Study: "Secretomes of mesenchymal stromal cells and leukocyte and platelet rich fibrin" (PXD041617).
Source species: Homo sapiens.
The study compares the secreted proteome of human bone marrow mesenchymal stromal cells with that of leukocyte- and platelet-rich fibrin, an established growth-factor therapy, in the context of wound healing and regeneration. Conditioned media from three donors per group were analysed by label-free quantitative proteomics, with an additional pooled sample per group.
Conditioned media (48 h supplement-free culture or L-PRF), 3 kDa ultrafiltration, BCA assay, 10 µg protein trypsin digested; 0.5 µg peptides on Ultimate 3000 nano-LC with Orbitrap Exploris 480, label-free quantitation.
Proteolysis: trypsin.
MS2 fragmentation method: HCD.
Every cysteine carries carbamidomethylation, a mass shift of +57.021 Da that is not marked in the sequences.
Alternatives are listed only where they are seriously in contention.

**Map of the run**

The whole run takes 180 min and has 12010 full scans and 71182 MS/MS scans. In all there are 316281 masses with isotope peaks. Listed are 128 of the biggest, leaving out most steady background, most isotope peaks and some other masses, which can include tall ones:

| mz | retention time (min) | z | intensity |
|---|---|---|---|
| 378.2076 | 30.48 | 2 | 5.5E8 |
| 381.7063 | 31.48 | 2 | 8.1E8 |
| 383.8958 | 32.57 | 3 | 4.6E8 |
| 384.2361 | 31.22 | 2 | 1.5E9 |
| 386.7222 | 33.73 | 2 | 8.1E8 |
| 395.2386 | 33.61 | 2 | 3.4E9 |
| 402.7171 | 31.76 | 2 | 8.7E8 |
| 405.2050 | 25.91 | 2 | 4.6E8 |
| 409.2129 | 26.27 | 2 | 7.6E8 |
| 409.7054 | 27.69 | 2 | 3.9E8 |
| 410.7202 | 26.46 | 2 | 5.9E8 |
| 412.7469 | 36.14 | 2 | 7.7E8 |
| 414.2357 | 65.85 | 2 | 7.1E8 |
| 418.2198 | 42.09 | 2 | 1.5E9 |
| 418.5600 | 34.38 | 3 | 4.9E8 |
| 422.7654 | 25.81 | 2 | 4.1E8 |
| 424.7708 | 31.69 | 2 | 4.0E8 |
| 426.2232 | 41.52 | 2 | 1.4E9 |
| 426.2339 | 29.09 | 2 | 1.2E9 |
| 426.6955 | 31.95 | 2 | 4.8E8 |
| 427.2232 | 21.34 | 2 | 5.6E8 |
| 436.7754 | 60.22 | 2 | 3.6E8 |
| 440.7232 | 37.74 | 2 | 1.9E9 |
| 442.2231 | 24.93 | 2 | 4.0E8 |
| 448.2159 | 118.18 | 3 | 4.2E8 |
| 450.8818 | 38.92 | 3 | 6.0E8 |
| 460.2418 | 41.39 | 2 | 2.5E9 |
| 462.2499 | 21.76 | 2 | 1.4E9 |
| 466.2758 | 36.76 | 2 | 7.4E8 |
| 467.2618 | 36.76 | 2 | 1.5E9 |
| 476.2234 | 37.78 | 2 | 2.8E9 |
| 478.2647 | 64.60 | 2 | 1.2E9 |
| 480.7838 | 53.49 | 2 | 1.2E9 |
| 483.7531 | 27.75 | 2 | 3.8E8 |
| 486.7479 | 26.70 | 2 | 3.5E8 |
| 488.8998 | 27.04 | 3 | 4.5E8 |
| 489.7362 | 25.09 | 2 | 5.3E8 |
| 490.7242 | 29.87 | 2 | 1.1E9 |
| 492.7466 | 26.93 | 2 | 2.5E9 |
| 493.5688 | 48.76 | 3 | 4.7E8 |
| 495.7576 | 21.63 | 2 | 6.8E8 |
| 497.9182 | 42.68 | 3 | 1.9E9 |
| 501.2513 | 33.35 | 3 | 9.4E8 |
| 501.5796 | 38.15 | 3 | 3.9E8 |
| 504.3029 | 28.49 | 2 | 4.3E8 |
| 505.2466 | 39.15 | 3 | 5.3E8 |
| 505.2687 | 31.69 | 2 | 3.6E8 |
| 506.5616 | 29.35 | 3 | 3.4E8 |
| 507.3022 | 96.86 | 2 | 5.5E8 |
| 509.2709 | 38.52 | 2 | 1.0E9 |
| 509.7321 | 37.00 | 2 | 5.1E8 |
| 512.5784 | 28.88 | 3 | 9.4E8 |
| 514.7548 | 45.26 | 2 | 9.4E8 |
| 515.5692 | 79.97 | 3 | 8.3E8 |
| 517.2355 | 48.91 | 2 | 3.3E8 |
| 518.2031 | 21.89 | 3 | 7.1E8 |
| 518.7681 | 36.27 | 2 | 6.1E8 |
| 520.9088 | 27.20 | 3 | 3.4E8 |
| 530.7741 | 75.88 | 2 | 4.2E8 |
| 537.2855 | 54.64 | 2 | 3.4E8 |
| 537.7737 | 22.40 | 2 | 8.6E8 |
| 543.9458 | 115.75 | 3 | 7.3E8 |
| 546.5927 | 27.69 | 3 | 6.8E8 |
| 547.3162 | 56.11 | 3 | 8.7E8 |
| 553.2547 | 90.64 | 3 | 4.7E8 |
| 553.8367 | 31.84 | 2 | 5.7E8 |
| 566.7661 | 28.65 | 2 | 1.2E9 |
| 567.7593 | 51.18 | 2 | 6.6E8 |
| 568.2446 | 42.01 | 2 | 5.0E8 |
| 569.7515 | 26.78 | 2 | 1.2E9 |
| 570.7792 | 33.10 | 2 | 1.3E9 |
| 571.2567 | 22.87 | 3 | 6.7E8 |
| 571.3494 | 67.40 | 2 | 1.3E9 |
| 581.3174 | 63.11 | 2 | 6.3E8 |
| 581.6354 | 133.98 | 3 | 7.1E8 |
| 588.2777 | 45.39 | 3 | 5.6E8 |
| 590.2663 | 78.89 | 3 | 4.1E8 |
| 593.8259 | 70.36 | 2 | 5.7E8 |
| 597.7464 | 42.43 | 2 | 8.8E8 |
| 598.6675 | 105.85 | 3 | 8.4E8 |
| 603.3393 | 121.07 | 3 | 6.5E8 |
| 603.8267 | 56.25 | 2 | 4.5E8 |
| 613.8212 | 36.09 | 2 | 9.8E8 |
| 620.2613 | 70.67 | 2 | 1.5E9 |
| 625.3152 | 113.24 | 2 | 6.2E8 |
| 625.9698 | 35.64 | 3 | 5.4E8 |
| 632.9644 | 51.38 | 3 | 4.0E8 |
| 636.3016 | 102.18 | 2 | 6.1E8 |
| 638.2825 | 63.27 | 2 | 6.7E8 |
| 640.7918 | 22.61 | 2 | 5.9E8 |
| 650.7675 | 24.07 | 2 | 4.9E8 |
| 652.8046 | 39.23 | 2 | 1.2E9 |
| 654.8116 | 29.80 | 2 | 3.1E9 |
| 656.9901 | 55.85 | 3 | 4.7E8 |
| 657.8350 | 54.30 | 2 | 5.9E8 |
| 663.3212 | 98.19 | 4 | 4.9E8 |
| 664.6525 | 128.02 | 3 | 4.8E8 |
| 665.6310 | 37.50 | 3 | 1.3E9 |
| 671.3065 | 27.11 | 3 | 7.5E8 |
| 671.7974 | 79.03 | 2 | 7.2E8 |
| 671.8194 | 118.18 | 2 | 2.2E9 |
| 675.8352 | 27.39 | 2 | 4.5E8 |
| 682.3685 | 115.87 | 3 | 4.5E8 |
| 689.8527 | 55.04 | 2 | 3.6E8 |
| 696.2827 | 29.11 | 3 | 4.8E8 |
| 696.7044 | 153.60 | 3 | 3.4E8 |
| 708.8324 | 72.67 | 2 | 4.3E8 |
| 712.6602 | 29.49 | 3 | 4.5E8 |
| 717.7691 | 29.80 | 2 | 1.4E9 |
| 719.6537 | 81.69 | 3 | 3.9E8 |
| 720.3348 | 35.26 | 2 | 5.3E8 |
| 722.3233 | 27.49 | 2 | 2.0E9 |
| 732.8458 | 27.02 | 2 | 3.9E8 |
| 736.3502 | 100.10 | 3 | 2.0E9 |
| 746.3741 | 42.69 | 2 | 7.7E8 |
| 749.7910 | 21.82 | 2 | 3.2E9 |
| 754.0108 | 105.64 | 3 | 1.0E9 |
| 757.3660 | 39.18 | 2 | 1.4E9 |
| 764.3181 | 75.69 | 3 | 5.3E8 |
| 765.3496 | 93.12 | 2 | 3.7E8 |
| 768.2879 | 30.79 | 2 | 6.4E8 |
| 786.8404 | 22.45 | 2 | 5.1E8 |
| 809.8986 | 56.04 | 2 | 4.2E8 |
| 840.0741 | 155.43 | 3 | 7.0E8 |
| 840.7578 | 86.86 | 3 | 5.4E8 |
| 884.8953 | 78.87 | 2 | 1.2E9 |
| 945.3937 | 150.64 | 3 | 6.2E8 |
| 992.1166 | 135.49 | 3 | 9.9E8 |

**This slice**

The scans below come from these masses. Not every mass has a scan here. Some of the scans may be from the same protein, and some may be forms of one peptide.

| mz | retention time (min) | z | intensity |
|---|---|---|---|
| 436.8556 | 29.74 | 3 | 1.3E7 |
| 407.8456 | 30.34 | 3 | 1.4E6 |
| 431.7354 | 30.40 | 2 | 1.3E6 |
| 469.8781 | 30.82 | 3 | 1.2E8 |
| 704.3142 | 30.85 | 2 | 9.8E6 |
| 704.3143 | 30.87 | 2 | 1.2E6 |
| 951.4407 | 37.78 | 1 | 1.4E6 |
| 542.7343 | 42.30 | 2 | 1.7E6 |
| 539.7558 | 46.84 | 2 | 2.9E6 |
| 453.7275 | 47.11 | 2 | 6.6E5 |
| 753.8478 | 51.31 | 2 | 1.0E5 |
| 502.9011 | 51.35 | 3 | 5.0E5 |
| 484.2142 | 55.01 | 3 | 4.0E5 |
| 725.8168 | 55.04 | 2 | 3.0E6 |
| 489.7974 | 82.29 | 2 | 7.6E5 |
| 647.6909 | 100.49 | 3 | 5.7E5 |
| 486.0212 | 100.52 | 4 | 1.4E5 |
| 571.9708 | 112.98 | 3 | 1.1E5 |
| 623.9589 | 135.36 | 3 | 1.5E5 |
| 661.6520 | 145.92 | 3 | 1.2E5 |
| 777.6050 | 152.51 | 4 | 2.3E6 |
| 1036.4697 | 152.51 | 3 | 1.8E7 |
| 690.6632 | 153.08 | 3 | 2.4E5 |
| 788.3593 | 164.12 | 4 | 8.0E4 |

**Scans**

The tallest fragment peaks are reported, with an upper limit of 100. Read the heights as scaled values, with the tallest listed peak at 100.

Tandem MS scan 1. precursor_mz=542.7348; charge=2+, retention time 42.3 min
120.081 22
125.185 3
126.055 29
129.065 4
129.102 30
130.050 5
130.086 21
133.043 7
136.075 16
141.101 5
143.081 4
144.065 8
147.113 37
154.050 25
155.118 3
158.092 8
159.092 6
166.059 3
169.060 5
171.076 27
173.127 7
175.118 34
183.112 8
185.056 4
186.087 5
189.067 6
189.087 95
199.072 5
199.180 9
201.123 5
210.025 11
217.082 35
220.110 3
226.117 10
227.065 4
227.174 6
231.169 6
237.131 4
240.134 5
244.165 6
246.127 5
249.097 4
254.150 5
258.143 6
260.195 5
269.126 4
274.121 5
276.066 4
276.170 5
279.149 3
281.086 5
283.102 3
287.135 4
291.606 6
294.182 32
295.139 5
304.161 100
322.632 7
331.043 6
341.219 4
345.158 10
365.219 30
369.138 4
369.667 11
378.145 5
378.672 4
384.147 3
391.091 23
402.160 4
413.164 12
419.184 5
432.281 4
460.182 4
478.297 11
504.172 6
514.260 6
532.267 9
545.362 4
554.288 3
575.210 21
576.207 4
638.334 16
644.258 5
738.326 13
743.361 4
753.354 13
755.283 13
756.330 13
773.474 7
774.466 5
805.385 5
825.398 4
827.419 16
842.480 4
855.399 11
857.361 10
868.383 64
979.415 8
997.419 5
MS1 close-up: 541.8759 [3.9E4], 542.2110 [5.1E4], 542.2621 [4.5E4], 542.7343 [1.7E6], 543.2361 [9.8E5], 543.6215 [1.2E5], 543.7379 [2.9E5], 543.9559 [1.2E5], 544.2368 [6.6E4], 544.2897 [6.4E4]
Fragment annotation:
ion	m/z
imm(F)	120.081
y1-H2O	129.102
y1-NH3	130.086
imm(C(cam))	133.043
y1	147.113
a2	189.087
b2-H2O	199.072
b2	217.082
y2-H2O	276.170
y2	294.182
internal CLA	345.158
y3	365.219
internal DDC	391.091
y4	478.297
internal DDCL	504.172
y5	638.334
y6	753.354
y7	868.383
y8-H2O	979.415
y8	997.419
Leading candidate: SEDDCLAFK [0.99]
From: Complement C3 (C3, P01024)

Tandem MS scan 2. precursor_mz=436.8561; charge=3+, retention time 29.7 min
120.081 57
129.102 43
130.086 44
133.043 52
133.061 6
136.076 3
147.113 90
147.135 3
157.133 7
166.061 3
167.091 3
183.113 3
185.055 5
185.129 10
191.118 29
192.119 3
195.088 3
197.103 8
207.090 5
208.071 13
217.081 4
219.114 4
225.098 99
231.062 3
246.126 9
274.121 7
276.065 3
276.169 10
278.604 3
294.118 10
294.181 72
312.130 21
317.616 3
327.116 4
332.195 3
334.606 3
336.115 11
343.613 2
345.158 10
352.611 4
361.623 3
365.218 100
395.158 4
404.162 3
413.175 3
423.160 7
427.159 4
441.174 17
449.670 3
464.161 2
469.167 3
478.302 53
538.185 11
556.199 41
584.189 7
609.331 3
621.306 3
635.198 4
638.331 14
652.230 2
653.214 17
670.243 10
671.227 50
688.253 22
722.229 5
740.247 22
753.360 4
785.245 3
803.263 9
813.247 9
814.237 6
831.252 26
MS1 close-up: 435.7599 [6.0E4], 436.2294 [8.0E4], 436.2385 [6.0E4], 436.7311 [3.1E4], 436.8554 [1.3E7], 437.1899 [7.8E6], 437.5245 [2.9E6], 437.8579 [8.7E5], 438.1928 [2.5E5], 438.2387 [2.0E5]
Compared with scan 1, the neutral mass is about 224.09 Da heavier. Shared peaks include that scan's y1, y2, y3, y4, y5 and y6. Shifted by that mass: that scan's b2 to 441.174 (b4 here).
Fragment annotation:
ion	m/z
imm(F)	120.081
y1-H2O	129.102
y1-NH3	130.086
imm(C(cam))	133.043
y1	147.113
internal LA-CO	157.133
y3^2	183.113
internal LA	185.129
internal AF-CO	191.118
internal AF-CO 13C	192.119
a2	197.103
b2-H2O	207.090
internal SE	217.081
internal AF	219.114
b2	225.098
internal DD	231.062
internal CL-CO	246.126
internal CL	274.121
internal DC	276.065
y2-H2O	276.169
b5^2	278.604
b3-H2O	294.118
y2	294.181
b3	312.130
internal LAF	332.195
b6^2	336.115
internal CLA	345.158
y3	365.218
a4	413.175
b4-H2O	423.160
b4	441.174
internal HSED	469.167
y4	478.302
b5-H2O	538.185
b5	556.199
y5-NH3	621.306
y5	638.331
b6-H2O	653.214
b6	671.227
y6	753.360
a7	803.263
b7-H2O	813.247
b7	831.252
Leading candidate: SHSEDDCLAFK [0.99]
From: Complement C3 (C3, P01024)

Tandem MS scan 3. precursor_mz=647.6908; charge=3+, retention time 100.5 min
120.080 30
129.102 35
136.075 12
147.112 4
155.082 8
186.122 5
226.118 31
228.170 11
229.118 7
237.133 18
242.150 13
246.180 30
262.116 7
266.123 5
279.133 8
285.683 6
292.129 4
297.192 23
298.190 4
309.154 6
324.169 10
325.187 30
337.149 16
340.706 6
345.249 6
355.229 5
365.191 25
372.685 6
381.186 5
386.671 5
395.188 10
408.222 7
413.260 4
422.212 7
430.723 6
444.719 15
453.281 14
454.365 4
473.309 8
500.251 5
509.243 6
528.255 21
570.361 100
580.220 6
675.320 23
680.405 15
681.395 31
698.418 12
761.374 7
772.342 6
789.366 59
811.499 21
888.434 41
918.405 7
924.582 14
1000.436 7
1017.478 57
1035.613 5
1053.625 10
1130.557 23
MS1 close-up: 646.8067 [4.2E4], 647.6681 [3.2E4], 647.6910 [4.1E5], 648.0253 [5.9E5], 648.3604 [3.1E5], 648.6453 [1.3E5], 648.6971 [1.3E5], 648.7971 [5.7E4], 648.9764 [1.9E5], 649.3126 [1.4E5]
Fragment annotation:
ion	m/z
imm(F)	120.080
imm(Y)	136.075
internal PG	155.082
internal QP	226.118
y2-H2O	228.170
internal VE	229.118
b2	237.133
internal IQ	242.150
y2	246.180
internal FN	262.116
internal HQ	266.123
y6^2	285.683
internal QY	292.129
internal PGAV	325.187
y3	345.249
b3	365.191
b6-NH3^2	386.671
b6^2	395.188
b7^2	444.719
internal PGAVK	453.281
y5	473.309
b8^2	509.243
b4	528.255
y6	570.361
b5	675.320
y7-NH3	681.395
y7	698.418
a6	761.374
b6-NH3	772.342
b6	789.366
y8	811.499
b7	888.434
y9	924.582
b8-NH3	1000.436
b8	1017.478
y10-H2O	1035.613
y10	1053.625
b9	1130.557
Leading candidate: VHQYFNVELIQPGAVKV [0.99]
From: Complement C3 (C3, P01024)

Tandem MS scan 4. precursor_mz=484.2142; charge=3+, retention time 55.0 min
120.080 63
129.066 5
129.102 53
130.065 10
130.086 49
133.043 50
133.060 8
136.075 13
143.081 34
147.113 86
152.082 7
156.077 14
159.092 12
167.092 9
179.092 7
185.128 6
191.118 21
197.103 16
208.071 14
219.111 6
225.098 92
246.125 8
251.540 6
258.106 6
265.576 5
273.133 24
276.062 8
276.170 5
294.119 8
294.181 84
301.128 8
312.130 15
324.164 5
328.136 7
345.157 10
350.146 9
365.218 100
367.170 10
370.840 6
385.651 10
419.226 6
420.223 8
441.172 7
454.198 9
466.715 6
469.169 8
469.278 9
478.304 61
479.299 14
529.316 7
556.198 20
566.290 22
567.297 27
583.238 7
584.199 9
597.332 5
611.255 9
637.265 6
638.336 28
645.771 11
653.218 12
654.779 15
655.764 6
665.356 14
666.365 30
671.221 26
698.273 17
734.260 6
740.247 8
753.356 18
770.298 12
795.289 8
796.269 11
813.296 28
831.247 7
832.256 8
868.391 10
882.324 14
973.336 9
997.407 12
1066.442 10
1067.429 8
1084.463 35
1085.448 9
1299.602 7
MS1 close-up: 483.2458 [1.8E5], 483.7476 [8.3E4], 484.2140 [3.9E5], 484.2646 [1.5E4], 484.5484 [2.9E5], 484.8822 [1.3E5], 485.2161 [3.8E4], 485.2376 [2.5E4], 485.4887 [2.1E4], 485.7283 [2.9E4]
Relative to scan 2, this peptide measures about 142.07 Da heavier. Shared peaks include scan 2's y1, y2, y3, y4, y5 and y6. Moved by the same mass: that scan's b2 to 367.170 (b3 here), b3 to 454.198 (b4 here), b4 to 583.238 (b5 here), b5 to 698.273 (b6 here), b6 to 813.296 (b7 here).
Fragment annotation:
ion	m/z
imm(F)	120.080
y1-H2O	129.102
y1-NH3	130.086
imm(C(cam))	133.043
b1	143.081
y1	147.113
internal LA	185.128
internal AF-CO	191.118
internal SH-CO	197.103
internal AF	219.111
internal SH	225.098
internal DC	276.062
y2-H2O	276.170
internal SHS-H2O	294.119
y2	294.181
internal SHS	312.130
internal CLA	345.157
y3	365.218
b3	367.170
internal SHSE	441.172
b4	454.198
internal HSED	469.169
y4	478.304
b5	583.238
y10^2	611.255
y5	638.336
y11-H2O^2	645.771
y11^2	654.779
b6	698.273
y6	753.356
b7-H2O	795.289
b7	813.296
y7	868.391
b8	973.336
y9-H2O	1066.442
y9-NH3	1067.429
y9	1084.463
Leading candidate: [+43.0058]-VSHSEDDCLAFK [0.85]
From: Complement C3 (C3, P01024)

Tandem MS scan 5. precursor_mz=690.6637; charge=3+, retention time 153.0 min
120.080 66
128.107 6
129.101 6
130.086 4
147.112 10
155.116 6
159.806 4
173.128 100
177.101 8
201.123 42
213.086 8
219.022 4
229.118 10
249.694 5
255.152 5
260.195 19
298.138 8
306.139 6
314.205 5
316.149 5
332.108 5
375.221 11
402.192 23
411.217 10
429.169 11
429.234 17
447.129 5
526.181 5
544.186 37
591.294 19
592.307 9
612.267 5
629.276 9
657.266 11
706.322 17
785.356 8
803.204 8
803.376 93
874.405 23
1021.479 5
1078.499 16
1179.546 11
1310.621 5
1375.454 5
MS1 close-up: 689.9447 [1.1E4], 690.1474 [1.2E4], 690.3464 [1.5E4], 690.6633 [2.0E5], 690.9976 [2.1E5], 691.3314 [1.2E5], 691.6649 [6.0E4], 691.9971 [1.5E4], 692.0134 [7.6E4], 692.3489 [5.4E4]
Fragment annotation:
ion	m/z
imm(F)	120.080
y1-H2O	129.101
y1-NH3	130.086
y1	147.112
a2	173.128
b2	201.123
internal PD	213.086
internal LD	229.118
y2	260.195
internal DIS-H2O	298.138
b3	314.205
internal DIS	316.149
internal DTD	332.108
y3	375.221
y7^2	402.192
b4-H2O	411.217
b4	429.234
internal PDTDD	544.186
y5	591.294
internal PDTDDL	657.266
y6	706.322
y7-H2O	785.356
y7	803.376
y8	874.405
y9	1021.479
y10	1078.499
y11	1179.546
Leading candidate: SILDISMMTGFAPDTDDLK [0.99]
From: Complement C3 (C3, P01024)

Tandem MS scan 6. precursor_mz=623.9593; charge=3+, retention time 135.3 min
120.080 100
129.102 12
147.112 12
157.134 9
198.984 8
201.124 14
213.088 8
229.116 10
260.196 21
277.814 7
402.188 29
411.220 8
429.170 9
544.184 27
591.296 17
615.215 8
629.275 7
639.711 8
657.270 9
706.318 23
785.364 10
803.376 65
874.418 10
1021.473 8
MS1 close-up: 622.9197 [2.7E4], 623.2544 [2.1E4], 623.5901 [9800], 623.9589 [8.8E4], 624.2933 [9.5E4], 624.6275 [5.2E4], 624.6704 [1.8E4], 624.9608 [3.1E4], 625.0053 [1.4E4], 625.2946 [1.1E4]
Against scan 5, this peptide measures about 200.11 Da lighter. Shared peaks include that scan's y1, y2, y5, y6, y7, y7^2, y8 and y9. Shifted by that mass: scan 5's b4 to 229.116 (b2 here).
Fragment annotation:
ion	m/z
imm(F)	120.080
y1-H2O	129.102
y1	147.112
a2	201.124
internal PD	213.088
b2	229.116
y2	260.196
y7^2	402.188
b4-H2O	411.220
internal PDTDD	544.184
y5	591.296
internal PDTDDL	657.270
y6	706.318
y7-H2O	785.364
y7	803.376
y8	874.418
y9	1021.473
Leading candidate: LDISMMTGFAPDTDDLK [0.99]
From: Complement C3 (C3, P01024)

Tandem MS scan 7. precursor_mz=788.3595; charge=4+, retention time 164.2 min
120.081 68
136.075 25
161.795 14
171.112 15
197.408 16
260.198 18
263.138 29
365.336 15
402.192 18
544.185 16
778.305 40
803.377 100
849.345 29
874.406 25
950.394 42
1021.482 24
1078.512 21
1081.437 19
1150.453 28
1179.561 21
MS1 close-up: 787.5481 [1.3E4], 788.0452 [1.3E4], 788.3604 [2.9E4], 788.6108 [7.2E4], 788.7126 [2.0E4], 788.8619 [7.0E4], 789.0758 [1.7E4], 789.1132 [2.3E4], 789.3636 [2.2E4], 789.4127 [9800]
Fragment annotation:
ion	m/z
imm(F)	120.081
imm(Y)	136.075
y2	260.198
y7^2	402.192
internal PDTDD	544.185
b6	778.305
y7	803.377
b7	849.345
y8	874.406
b8	950.394
y9	1021.482
y10	1078.512
b9	1081.437
b10-H2O	1150.453
y11	1179.561
Leading candidate: [+43.0058]-YRGDQDATMSILDISMMTGFAPDTDDLK [0.40]
From: Complement C3 (C3, P01024), if the peptide is right

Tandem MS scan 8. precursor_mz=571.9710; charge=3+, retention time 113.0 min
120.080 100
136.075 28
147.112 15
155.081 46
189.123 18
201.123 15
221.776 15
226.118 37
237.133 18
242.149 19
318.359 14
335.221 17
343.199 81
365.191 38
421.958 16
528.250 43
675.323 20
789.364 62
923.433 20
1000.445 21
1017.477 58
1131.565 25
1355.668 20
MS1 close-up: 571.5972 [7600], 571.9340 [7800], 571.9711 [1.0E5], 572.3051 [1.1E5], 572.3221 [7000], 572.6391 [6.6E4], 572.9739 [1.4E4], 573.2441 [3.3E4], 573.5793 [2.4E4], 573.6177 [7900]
Against scan 3, the neutral mass is about 227.16 Da lighter. The peaks in common include scan 3's b2, b3, b4, b5, b6 and b8. Moved by the same mass: that scan's y6 to 343.199 (y4 here).
Fragment annotation:
ion	m/z
imm(F)	120.080
imm(Y)	136.075
internal PG	155.081
y2	189.123
internal QP	226.118
b2	237.133
internal IQ	242.149
y4	343.199
b3	365.191
b4	528.250
b5	675.323
b6	789.364
b8-NH3	1000.445
b8	1017.477
Leading candidate: VHQYFNVELIQPGAV [0.99]
From: Complement C3 (C3, P01024)

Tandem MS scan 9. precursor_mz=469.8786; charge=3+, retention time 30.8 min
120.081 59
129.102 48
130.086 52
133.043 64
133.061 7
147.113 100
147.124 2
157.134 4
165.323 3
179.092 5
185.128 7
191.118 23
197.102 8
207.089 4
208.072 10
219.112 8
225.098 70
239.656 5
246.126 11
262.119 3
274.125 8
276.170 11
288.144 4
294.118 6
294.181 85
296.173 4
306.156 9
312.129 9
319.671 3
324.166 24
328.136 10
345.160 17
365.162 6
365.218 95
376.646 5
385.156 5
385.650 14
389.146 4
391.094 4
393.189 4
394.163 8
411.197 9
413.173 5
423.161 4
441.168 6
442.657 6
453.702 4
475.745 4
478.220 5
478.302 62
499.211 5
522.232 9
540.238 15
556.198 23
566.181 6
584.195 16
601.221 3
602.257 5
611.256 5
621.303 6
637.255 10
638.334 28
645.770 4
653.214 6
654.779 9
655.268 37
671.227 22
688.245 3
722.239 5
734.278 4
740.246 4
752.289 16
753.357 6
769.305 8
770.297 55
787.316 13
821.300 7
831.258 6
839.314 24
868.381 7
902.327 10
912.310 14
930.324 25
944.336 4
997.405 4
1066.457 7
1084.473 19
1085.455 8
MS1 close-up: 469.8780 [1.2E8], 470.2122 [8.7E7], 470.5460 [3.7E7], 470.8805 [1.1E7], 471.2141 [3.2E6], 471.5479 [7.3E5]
Relative to scan 4, this peptide measures about 43.01 Da lighter. Shared peaks include scan 4's y3, y4, y5, y6, y7, y9, y10^2 and y11^2. Moved by the same mass: that scan's b3 to 324.166, b4 to 411.197, b5 to 540.238, b6 to 655.268, b7 to 770.297.
Fragment annotation:
ion	m/z
imm(F)	120.081
y1-H2O	129.102
y1-NH3	130.086
imm(C(cam))	133.043
y1	147.113
internal LA-CO	157.134
internal LA	185.128
internal AF-CO	191.118
internal SH-CO	197.102
internal SH-H2O	207.089
internal AF	219.112
internal SH	225.098
y4^2	239.656
y2-H2O	276.170
internal SHS-H2O	294.118
y2	294.181
a3	296.173
b3-H2O	306.156
internal SHS	312.129
y5^2	319.671
b3	324.166
b6^2	328.136
internal CLA	345.160
y3	365.218
b7-H2O^2	376.646
b7^2	385.650
internal DCL	389.146
internal DDC	391.094
b4-H2O	393.189
b4	411.197
y4	478.302
y8^2	499.211
b5-H2O	522.232
b5	540.238
y10-H2O^2	602.257
y10^2	611.256
y5-NH3	621.303
b6-H2O	637.255
y5	638.334
y11-H2O^2	645.770
y11^2	654.779
b6	655.268
b7-H2O	752.289
y6	753.357
b7	770.297
y7	868.381
a8	902.327
b8-H2O	912.310
b8	930.324
y9-H2O	1066.457
y9	1084.473
Leading candidate: VSHSEDDCLAFK [0.99]
From: Complement C3 (C3, P01024)

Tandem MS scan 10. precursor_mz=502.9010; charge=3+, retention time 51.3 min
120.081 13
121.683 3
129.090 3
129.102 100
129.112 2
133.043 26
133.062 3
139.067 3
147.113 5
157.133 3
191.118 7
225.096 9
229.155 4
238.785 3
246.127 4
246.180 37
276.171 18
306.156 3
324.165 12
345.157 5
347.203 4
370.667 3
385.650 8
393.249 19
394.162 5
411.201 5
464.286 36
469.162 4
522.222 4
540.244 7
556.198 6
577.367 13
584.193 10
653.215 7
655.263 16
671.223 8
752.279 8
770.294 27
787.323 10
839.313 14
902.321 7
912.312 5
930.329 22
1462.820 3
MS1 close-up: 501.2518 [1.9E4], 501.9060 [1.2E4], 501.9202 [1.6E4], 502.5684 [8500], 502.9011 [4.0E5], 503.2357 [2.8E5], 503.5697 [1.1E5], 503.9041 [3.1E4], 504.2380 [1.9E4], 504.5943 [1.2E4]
Compared with scan 9, this peptide measures about 99.07 Da heavier. Recurring here: that scan's b3, b4, b5, b6, b7, b7^2 and b8. Shifted by that mass: scan 9's y1 to 246.180 (y2 here), y2 to 393.249 (y3 here), y3 to 464.286 (y4 here), y4 to 577.367 (y5 here).
Fragment annotation:
ion	m/z
imm(F)	120.081
imm(C(cam))	133.043
internal SH	225.096
y2-NH3	229.155
y2	246.180
internal FK	276.171
b3-H2O	306.156
b3	324.165
internal CLA	345.157
b7^2	385.650
y3	393.249
b4	411.201
y4	464.286
b5-H2O	522.222
b5	540.244
y5	577.367
b6	655.263
b7-H2O	752.279
b7	770.294
b8-H2O	912.312
b8	930.329
Leading candidate: VSHSEDDCLAFKV [0.99]
From: Complement C3 (C3, P01024)

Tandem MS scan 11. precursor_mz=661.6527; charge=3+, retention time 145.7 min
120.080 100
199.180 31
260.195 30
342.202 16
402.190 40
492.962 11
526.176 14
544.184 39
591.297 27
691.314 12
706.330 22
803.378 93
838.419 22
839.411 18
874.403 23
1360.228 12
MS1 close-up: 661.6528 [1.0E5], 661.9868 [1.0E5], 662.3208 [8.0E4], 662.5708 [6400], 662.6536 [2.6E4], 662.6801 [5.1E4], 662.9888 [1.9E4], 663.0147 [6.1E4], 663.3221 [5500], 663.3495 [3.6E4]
Relative to scan 5, this peptide measures about 87.03 Da lighter. The peaks in common include scan 5's y2, y5, y6, y7, y7^2 and y8. Shifted by that mass: that scan's b4 to 342.202 (b3 here).
Fragment annotation:
ion	m/z
imm(F)	120.080
a2	199.180
y2	260.195
b3	342.202
y7^2	402.190
internal PDTDD	544.184
y5	591.297
y6	706.330
y7	803.378
y8	874.403
Leading candidate: ILDISMMTGFAPDTDDLK [0.90]
From: Complement C3 (C3, P01024)

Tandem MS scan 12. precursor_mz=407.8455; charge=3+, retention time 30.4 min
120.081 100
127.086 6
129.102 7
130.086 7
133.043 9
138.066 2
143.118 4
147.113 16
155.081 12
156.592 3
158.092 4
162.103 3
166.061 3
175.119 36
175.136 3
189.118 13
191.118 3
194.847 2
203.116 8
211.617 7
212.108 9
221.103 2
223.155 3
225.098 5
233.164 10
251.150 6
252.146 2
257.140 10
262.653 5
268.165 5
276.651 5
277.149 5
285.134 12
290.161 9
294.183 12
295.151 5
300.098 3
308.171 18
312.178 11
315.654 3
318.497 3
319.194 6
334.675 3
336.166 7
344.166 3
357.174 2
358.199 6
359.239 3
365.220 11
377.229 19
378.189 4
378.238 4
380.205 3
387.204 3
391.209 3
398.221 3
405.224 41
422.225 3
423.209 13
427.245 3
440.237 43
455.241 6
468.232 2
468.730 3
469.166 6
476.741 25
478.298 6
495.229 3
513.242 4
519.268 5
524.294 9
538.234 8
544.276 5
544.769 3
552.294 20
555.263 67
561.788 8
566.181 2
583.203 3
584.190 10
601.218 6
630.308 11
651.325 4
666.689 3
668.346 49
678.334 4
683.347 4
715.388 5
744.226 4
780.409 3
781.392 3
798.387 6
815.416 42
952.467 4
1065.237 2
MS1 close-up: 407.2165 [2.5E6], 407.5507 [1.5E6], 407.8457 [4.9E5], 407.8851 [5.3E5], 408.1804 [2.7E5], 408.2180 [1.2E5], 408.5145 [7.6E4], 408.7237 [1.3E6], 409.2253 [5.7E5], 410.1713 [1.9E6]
Against scan 2, the neutral mass is about 87.03 Da lighter. Recurring here: that scan's y1, y2, y3 and y4. Moved by the same mass: that scan's b3 to 225.098 (b2 here), b5 to 469.166 (b4 here), b6 to 584.190 (b5 here), b7 to 744.226 (b6 here).
Fragment annotation:
ion	m/z
imm(F)	120.081
y1-H2O	129.102
y1-NH3	130.086
imm(C(cam))	133.043
y1	147.113
b2	225.098
y2	294.183
y3	365.220
b4	469.166
y4	478.298
b5-H2O	566.181
b5	584.190
b6	744.226
Leading candidate: HSEDDCLAFK [0.95]
From: Complement C3 (C3, P01024)

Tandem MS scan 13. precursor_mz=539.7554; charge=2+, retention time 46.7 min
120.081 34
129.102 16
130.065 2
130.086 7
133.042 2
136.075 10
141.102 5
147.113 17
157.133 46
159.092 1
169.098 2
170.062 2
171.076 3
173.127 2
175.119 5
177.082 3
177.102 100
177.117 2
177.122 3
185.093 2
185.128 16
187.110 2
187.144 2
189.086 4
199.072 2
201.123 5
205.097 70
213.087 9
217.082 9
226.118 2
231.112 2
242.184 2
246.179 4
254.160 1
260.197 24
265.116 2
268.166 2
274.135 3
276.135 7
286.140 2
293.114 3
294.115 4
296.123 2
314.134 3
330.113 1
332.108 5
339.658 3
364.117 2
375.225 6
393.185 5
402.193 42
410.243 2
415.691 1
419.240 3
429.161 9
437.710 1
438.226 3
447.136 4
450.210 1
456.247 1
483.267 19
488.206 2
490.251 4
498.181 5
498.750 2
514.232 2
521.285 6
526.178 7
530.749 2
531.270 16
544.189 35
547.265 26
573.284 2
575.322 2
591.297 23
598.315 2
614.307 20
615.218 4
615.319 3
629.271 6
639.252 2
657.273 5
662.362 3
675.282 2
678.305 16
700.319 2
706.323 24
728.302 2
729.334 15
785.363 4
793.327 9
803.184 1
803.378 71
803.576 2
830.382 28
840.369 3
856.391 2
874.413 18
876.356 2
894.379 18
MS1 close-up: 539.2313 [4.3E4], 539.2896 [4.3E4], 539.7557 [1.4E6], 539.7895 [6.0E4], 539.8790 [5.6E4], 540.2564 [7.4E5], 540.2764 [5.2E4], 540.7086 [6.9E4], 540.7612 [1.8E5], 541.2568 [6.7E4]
Relative to scan 6, this peptide measures about 791.36 Da lighter. Shared peaks include scan 6's y1, y2, y5, y6, y7, y7^2 and y8.
Fragment annotation:
ion	m/z
imm(F)	120.081
y1-H2O	129.102
y1-NH3	130.086
internal AP-CO	141.102
y1	147.113
internal AP	169.098
a2	177.102
internal PD-CO	185.093
internal DT-CO	189.086
internal DT-H2O	199.072
b2	205.097
internal PD	213.087
internal DT	217.082
y2-H2O	242.184
y2	260.197
b3	276.135
internal PDT-H2O	296.123
internal PDT	314.134
internal DTD	332.108
y3	375.225
y7-H2O^2	393.185
y7^2	402.193
internal PDTD	429.161
y8^2	437.710
internal DTDD	447.136
y4	490.251
p-H2O^2	530.749
internal PDTDD	544.189
y5-H2O	573.284
y5	591.297
internal PDTDDL	657.273
y6	706.323
y7-H2O	785.363
y7	803.378
y8	874.413
Leading candidate: GFAPDTDDLK [0.99]
From: Complement C3 (C3, P01024)

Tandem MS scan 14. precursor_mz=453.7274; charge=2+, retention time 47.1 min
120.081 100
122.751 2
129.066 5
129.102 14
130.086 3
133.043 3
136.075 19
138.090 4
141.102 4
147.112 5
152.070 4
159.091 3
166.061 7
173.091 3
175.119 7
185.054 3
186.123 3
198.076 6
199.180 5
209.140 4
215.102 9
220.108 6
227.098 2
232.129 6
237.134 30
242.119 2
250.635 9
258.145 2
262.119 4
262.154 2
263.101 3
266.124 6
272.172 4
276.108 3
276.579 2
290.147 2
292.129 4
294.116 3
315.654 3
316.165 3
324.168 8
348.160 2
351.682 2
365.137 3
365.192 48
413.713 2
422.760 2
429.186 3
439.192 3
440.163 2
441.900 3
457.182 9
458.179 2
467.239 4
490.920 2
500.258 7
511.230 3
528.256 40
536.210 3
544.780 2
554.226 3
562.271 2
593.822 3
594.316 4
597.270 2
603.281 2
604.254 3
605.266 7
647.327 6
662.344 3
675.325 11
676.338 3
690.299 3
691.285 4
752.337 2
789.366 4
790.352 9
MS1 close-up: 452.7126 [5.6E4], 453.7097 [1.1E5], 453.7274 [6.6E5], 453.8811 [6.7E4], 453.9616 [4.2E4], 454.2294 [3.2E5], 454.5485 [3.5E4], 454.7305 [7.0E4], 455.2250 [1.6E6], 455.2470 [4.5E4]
Against scan 8, the neutral mass is about 807.45 Da lighter. Shared peaks include scan 8's b2, b3, b4, b5 and b6.
Fragment annotation:
ion	m/z
imm(F)	120.081
imm(Y)	136.075
a2	209.140
y2-NH3	215.102
y2	232.129
b2	237.134
internal FN	262.119
internal HQ	266.124
internal QY	292.129
b3	365.192
internal HQY	429.186
a4	500.258
b4-NH3	511.230
b4	528.256
a5	647.327
b5	675.325
b6	789.366
y6-NH3	790.352
Leading candidate: VHQYFNV [0.90]
From: Complement C3 (C3, P01024)

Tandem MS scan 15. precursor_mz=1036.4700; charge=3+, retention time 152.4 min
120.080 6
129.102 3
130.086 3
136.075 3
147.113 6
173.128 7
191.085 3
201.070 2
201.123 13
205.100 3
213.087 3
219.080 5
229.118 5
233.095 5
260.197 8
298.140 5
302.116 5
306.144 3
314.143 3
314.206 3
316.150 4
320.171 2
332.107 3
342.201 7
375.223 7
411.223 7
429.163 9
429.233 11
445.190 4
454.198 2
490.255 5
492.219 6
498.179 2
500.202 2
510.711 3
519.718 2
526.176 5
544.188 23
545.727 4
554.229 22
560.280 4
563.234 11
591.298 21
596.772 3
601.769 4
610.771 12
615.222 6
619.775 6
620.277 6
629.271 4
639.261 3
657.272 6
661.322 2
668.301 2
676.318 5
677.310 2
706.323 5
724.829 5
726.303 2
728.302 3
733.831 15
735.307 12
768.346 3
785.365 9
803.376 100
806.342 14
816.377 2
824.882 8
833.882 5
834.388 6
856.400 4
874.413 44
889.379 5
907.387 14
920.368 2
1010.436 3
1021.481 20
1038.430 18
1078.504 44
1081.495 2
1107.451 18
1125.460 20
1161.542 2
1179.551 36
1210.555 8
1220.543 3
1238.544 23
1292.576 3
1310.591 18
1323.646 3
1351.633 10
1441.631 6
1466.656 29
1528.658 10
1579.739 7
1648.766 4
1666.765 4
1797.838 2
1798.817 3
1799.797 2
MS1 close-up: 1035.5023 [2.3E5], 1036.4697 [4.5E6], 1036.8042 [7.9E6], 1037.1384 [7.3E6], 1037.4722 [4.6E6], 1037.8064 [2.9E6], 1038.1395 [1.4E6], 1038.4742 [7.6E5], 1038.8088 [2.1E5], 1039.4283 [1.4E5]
Relative to scan 5, this peptide measures about 1037.42 Da heavier. The peaks in common include scan 5's y3, y5, y6, y7, y8, y9, y10 and y11. Moved by the same mass: scan 5's b2 to 1238.544 (b11 here), b3 to 1351.633 (b12 here), b4 to 1466.656 (b13 here).
Fragment annotation:
ion	m/z
imm(F)	120.080
y1-H2O	129.102
y1-NH3	130.086
imm(Y)	136.075
y1	147.113
internal SI-CO	173.128
internal MS-CO	191.085
internal MS-H2O	201.070
internal SI	201.123
internal TM-CO	205.100
internal PD	213.087
internal MS	219.080
internal LD	229.118
internal TM	233.095
y2	260.197
internal DIS-H2O	298.140
internal TGF	306.144
internal SIL	314.206
internal DIS	316.150
b2	320.171
internal DTD	332.107
internal ILD	342.201
y3	375.223
internal PDTD	429.163
internal SILD	429.233
b8-H2O^2	445.190
b8^2	454.198
y4	490.255
b4	492.219
b9-H2O^2	510.711
b9^2	519.718
internal PDTDD	544.188
b10-H2O^2	554.229
b10^2	563.234
y5	591.298
b11-H2O^2	610.771
b11^2	619.775
b5	620.277
internal PDTDDL	657.272
b12^2	676.318
y6	706.323
b13-H2O^2	724.829
b13^2	733.831
b6	735.307
y7-H2O	785.365
y7	803.376
b7	806.342
b15-H2O^2	824.882
b15^2	833.882
b15^2 13C	834.388
y8-H2O	856.400
y8	874.413
b8-H2O	889.379
b8	907.387
a9	1010.436
y9	1021.481
b9	1038.430
y10	1078.504
b10-H2O	1107.451
b10	1125.460
y11-H2O	1161.542
y11	1179.551
a11	1210.555
b11-H2O	1220.543
b11	1238.544
y12-H2O	1292.576
y12	1310.591
b12	1351.633
y13	1441.631
b13	1466.656
y14	1528.658
b14	1579.739
b15-H2O	1648.766
b15	1666.765
Leading candidate: YRGDQDATMSILDISMMTGFAPDTDDLK [0.99]
From: Complement C3 (C3, P01024)

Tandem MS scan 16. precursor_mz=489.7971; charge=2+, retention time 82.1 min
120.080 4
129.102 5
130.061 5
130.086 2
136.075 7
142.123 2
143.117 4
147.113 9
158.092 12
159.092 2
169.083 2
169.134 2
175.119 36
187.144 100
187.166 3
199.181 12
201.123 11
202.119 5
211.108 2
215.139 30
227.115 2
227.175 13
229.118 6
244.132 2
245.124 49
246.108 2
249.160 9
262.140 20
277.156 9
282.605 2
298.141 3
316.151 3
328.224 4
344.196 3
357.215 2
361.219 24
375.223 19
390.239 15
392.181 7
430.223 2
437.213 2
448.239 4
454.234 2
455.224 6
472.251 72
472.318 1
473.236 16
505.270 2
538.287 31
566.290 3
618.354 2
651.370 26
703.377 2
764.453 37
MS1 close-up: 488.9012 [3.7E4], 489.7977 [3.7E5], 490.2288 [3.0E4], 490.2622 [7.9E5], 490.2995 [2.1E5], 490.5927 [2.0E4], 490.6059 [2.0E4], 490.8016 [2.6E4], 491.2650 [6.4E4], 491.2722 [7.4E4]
Fragment annotation:
ion	m/z
y1-H2O	129.102
y1-NH3	130.086
imm(Y)	136.075
y1	147.113
a2	187.144
internal LI-CO	199.181
internal LD-CO	201.123
b2	215.139
internal LI	227.175
internal LD	229.118
y2-H2O	244.132
internal IY-CO	249.160
y2	262.140
internal IY	277.156
b3	328.224
y3-H2O	357.215
y3	375.223
internal IIY	390.239
internal YLD	392.181
y4	538.287
y5	651.370
y6	764.453
Leading candidate: TLIIYLDK [0.99]
From: Complement C3 (C3, P01024)

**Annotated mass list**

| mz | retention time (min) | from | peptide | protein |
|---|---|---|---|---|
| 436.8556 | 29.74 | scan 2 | SHSEDDCLAFK | C3 |
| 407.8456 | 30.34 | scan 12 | HSEDDCLAFK | C3 |
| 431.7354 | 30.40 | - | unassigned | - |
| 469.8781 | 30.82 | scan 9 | VSHSEDDCLAFK | C3 |
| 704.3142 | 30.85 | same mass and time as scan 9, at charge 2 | VSHSEDDCLAFK | C3 |
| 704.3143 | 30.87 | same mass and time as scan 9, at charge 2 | VSHSEDDCLAFK | C3 |
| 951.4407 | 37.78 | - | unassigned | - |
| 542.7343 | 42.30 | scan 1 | SEDDCLAFK | C3 |
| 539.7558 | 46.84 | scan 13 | GFAPDTDDLK | C3 |
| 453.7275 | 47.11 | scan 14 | VHQYFNV | C3 |
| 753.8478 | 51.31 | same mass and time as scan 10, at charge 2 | VSHSEDDCLAFKV | C3 |
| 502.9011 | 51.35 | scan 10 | VSHSEDDCLAFKV | C3 |
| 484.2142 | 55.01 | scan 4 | [+43.0058]-VSHSEDDCLAFK | C3 |
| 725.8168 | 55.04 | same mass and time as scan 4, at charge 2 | [+43.0058]-VSHSEDDCLAFK | C3 |
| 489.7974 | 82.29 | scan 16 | TLIIYLDK | C3 |
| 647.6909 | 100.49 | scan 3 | VHQYFNVELIQPGAVKV | C3 |
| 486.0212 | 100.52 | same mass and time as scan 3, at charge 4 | VHQYFNVELIQPGAVKV | C3 |
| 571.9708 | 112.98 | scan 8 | VHQYFNVELIQPGAV | C3 |
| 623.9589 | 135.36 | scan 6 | LDISMMTGFAPDTDDLK | C3 |
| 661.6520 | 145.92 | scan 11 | ILDISMMTGFAPDTDDLK | C3 |
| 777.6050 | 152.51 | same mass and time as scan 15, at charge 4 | YRGDQDATMSILDISMMTGFAPDTDDLK | C3 |
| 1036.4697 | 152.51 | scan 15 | YRGDQDATMSILDISMMTGFAPDTDDLK | C3 |
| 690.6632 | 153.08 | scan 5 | SILDISMMTGFAPDTDDLK | C3 |
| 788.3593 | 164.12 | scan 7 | [+43.0058]-YRGDQDATMSILDISMMTGFAPDTDDLK (only a guess) | C3, if the peptide is right |

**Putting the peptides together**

- Scans 1, 2, 3, 4, 5, 6, 8, 9, 10, 11, 12, 13, 14, 15 and 16: 14 peptides of Complement C3 (C3, P01024). These scans cover residues 1392-1419 and 1443-1479 of its 1663 residues. Scan 7 may belong here too.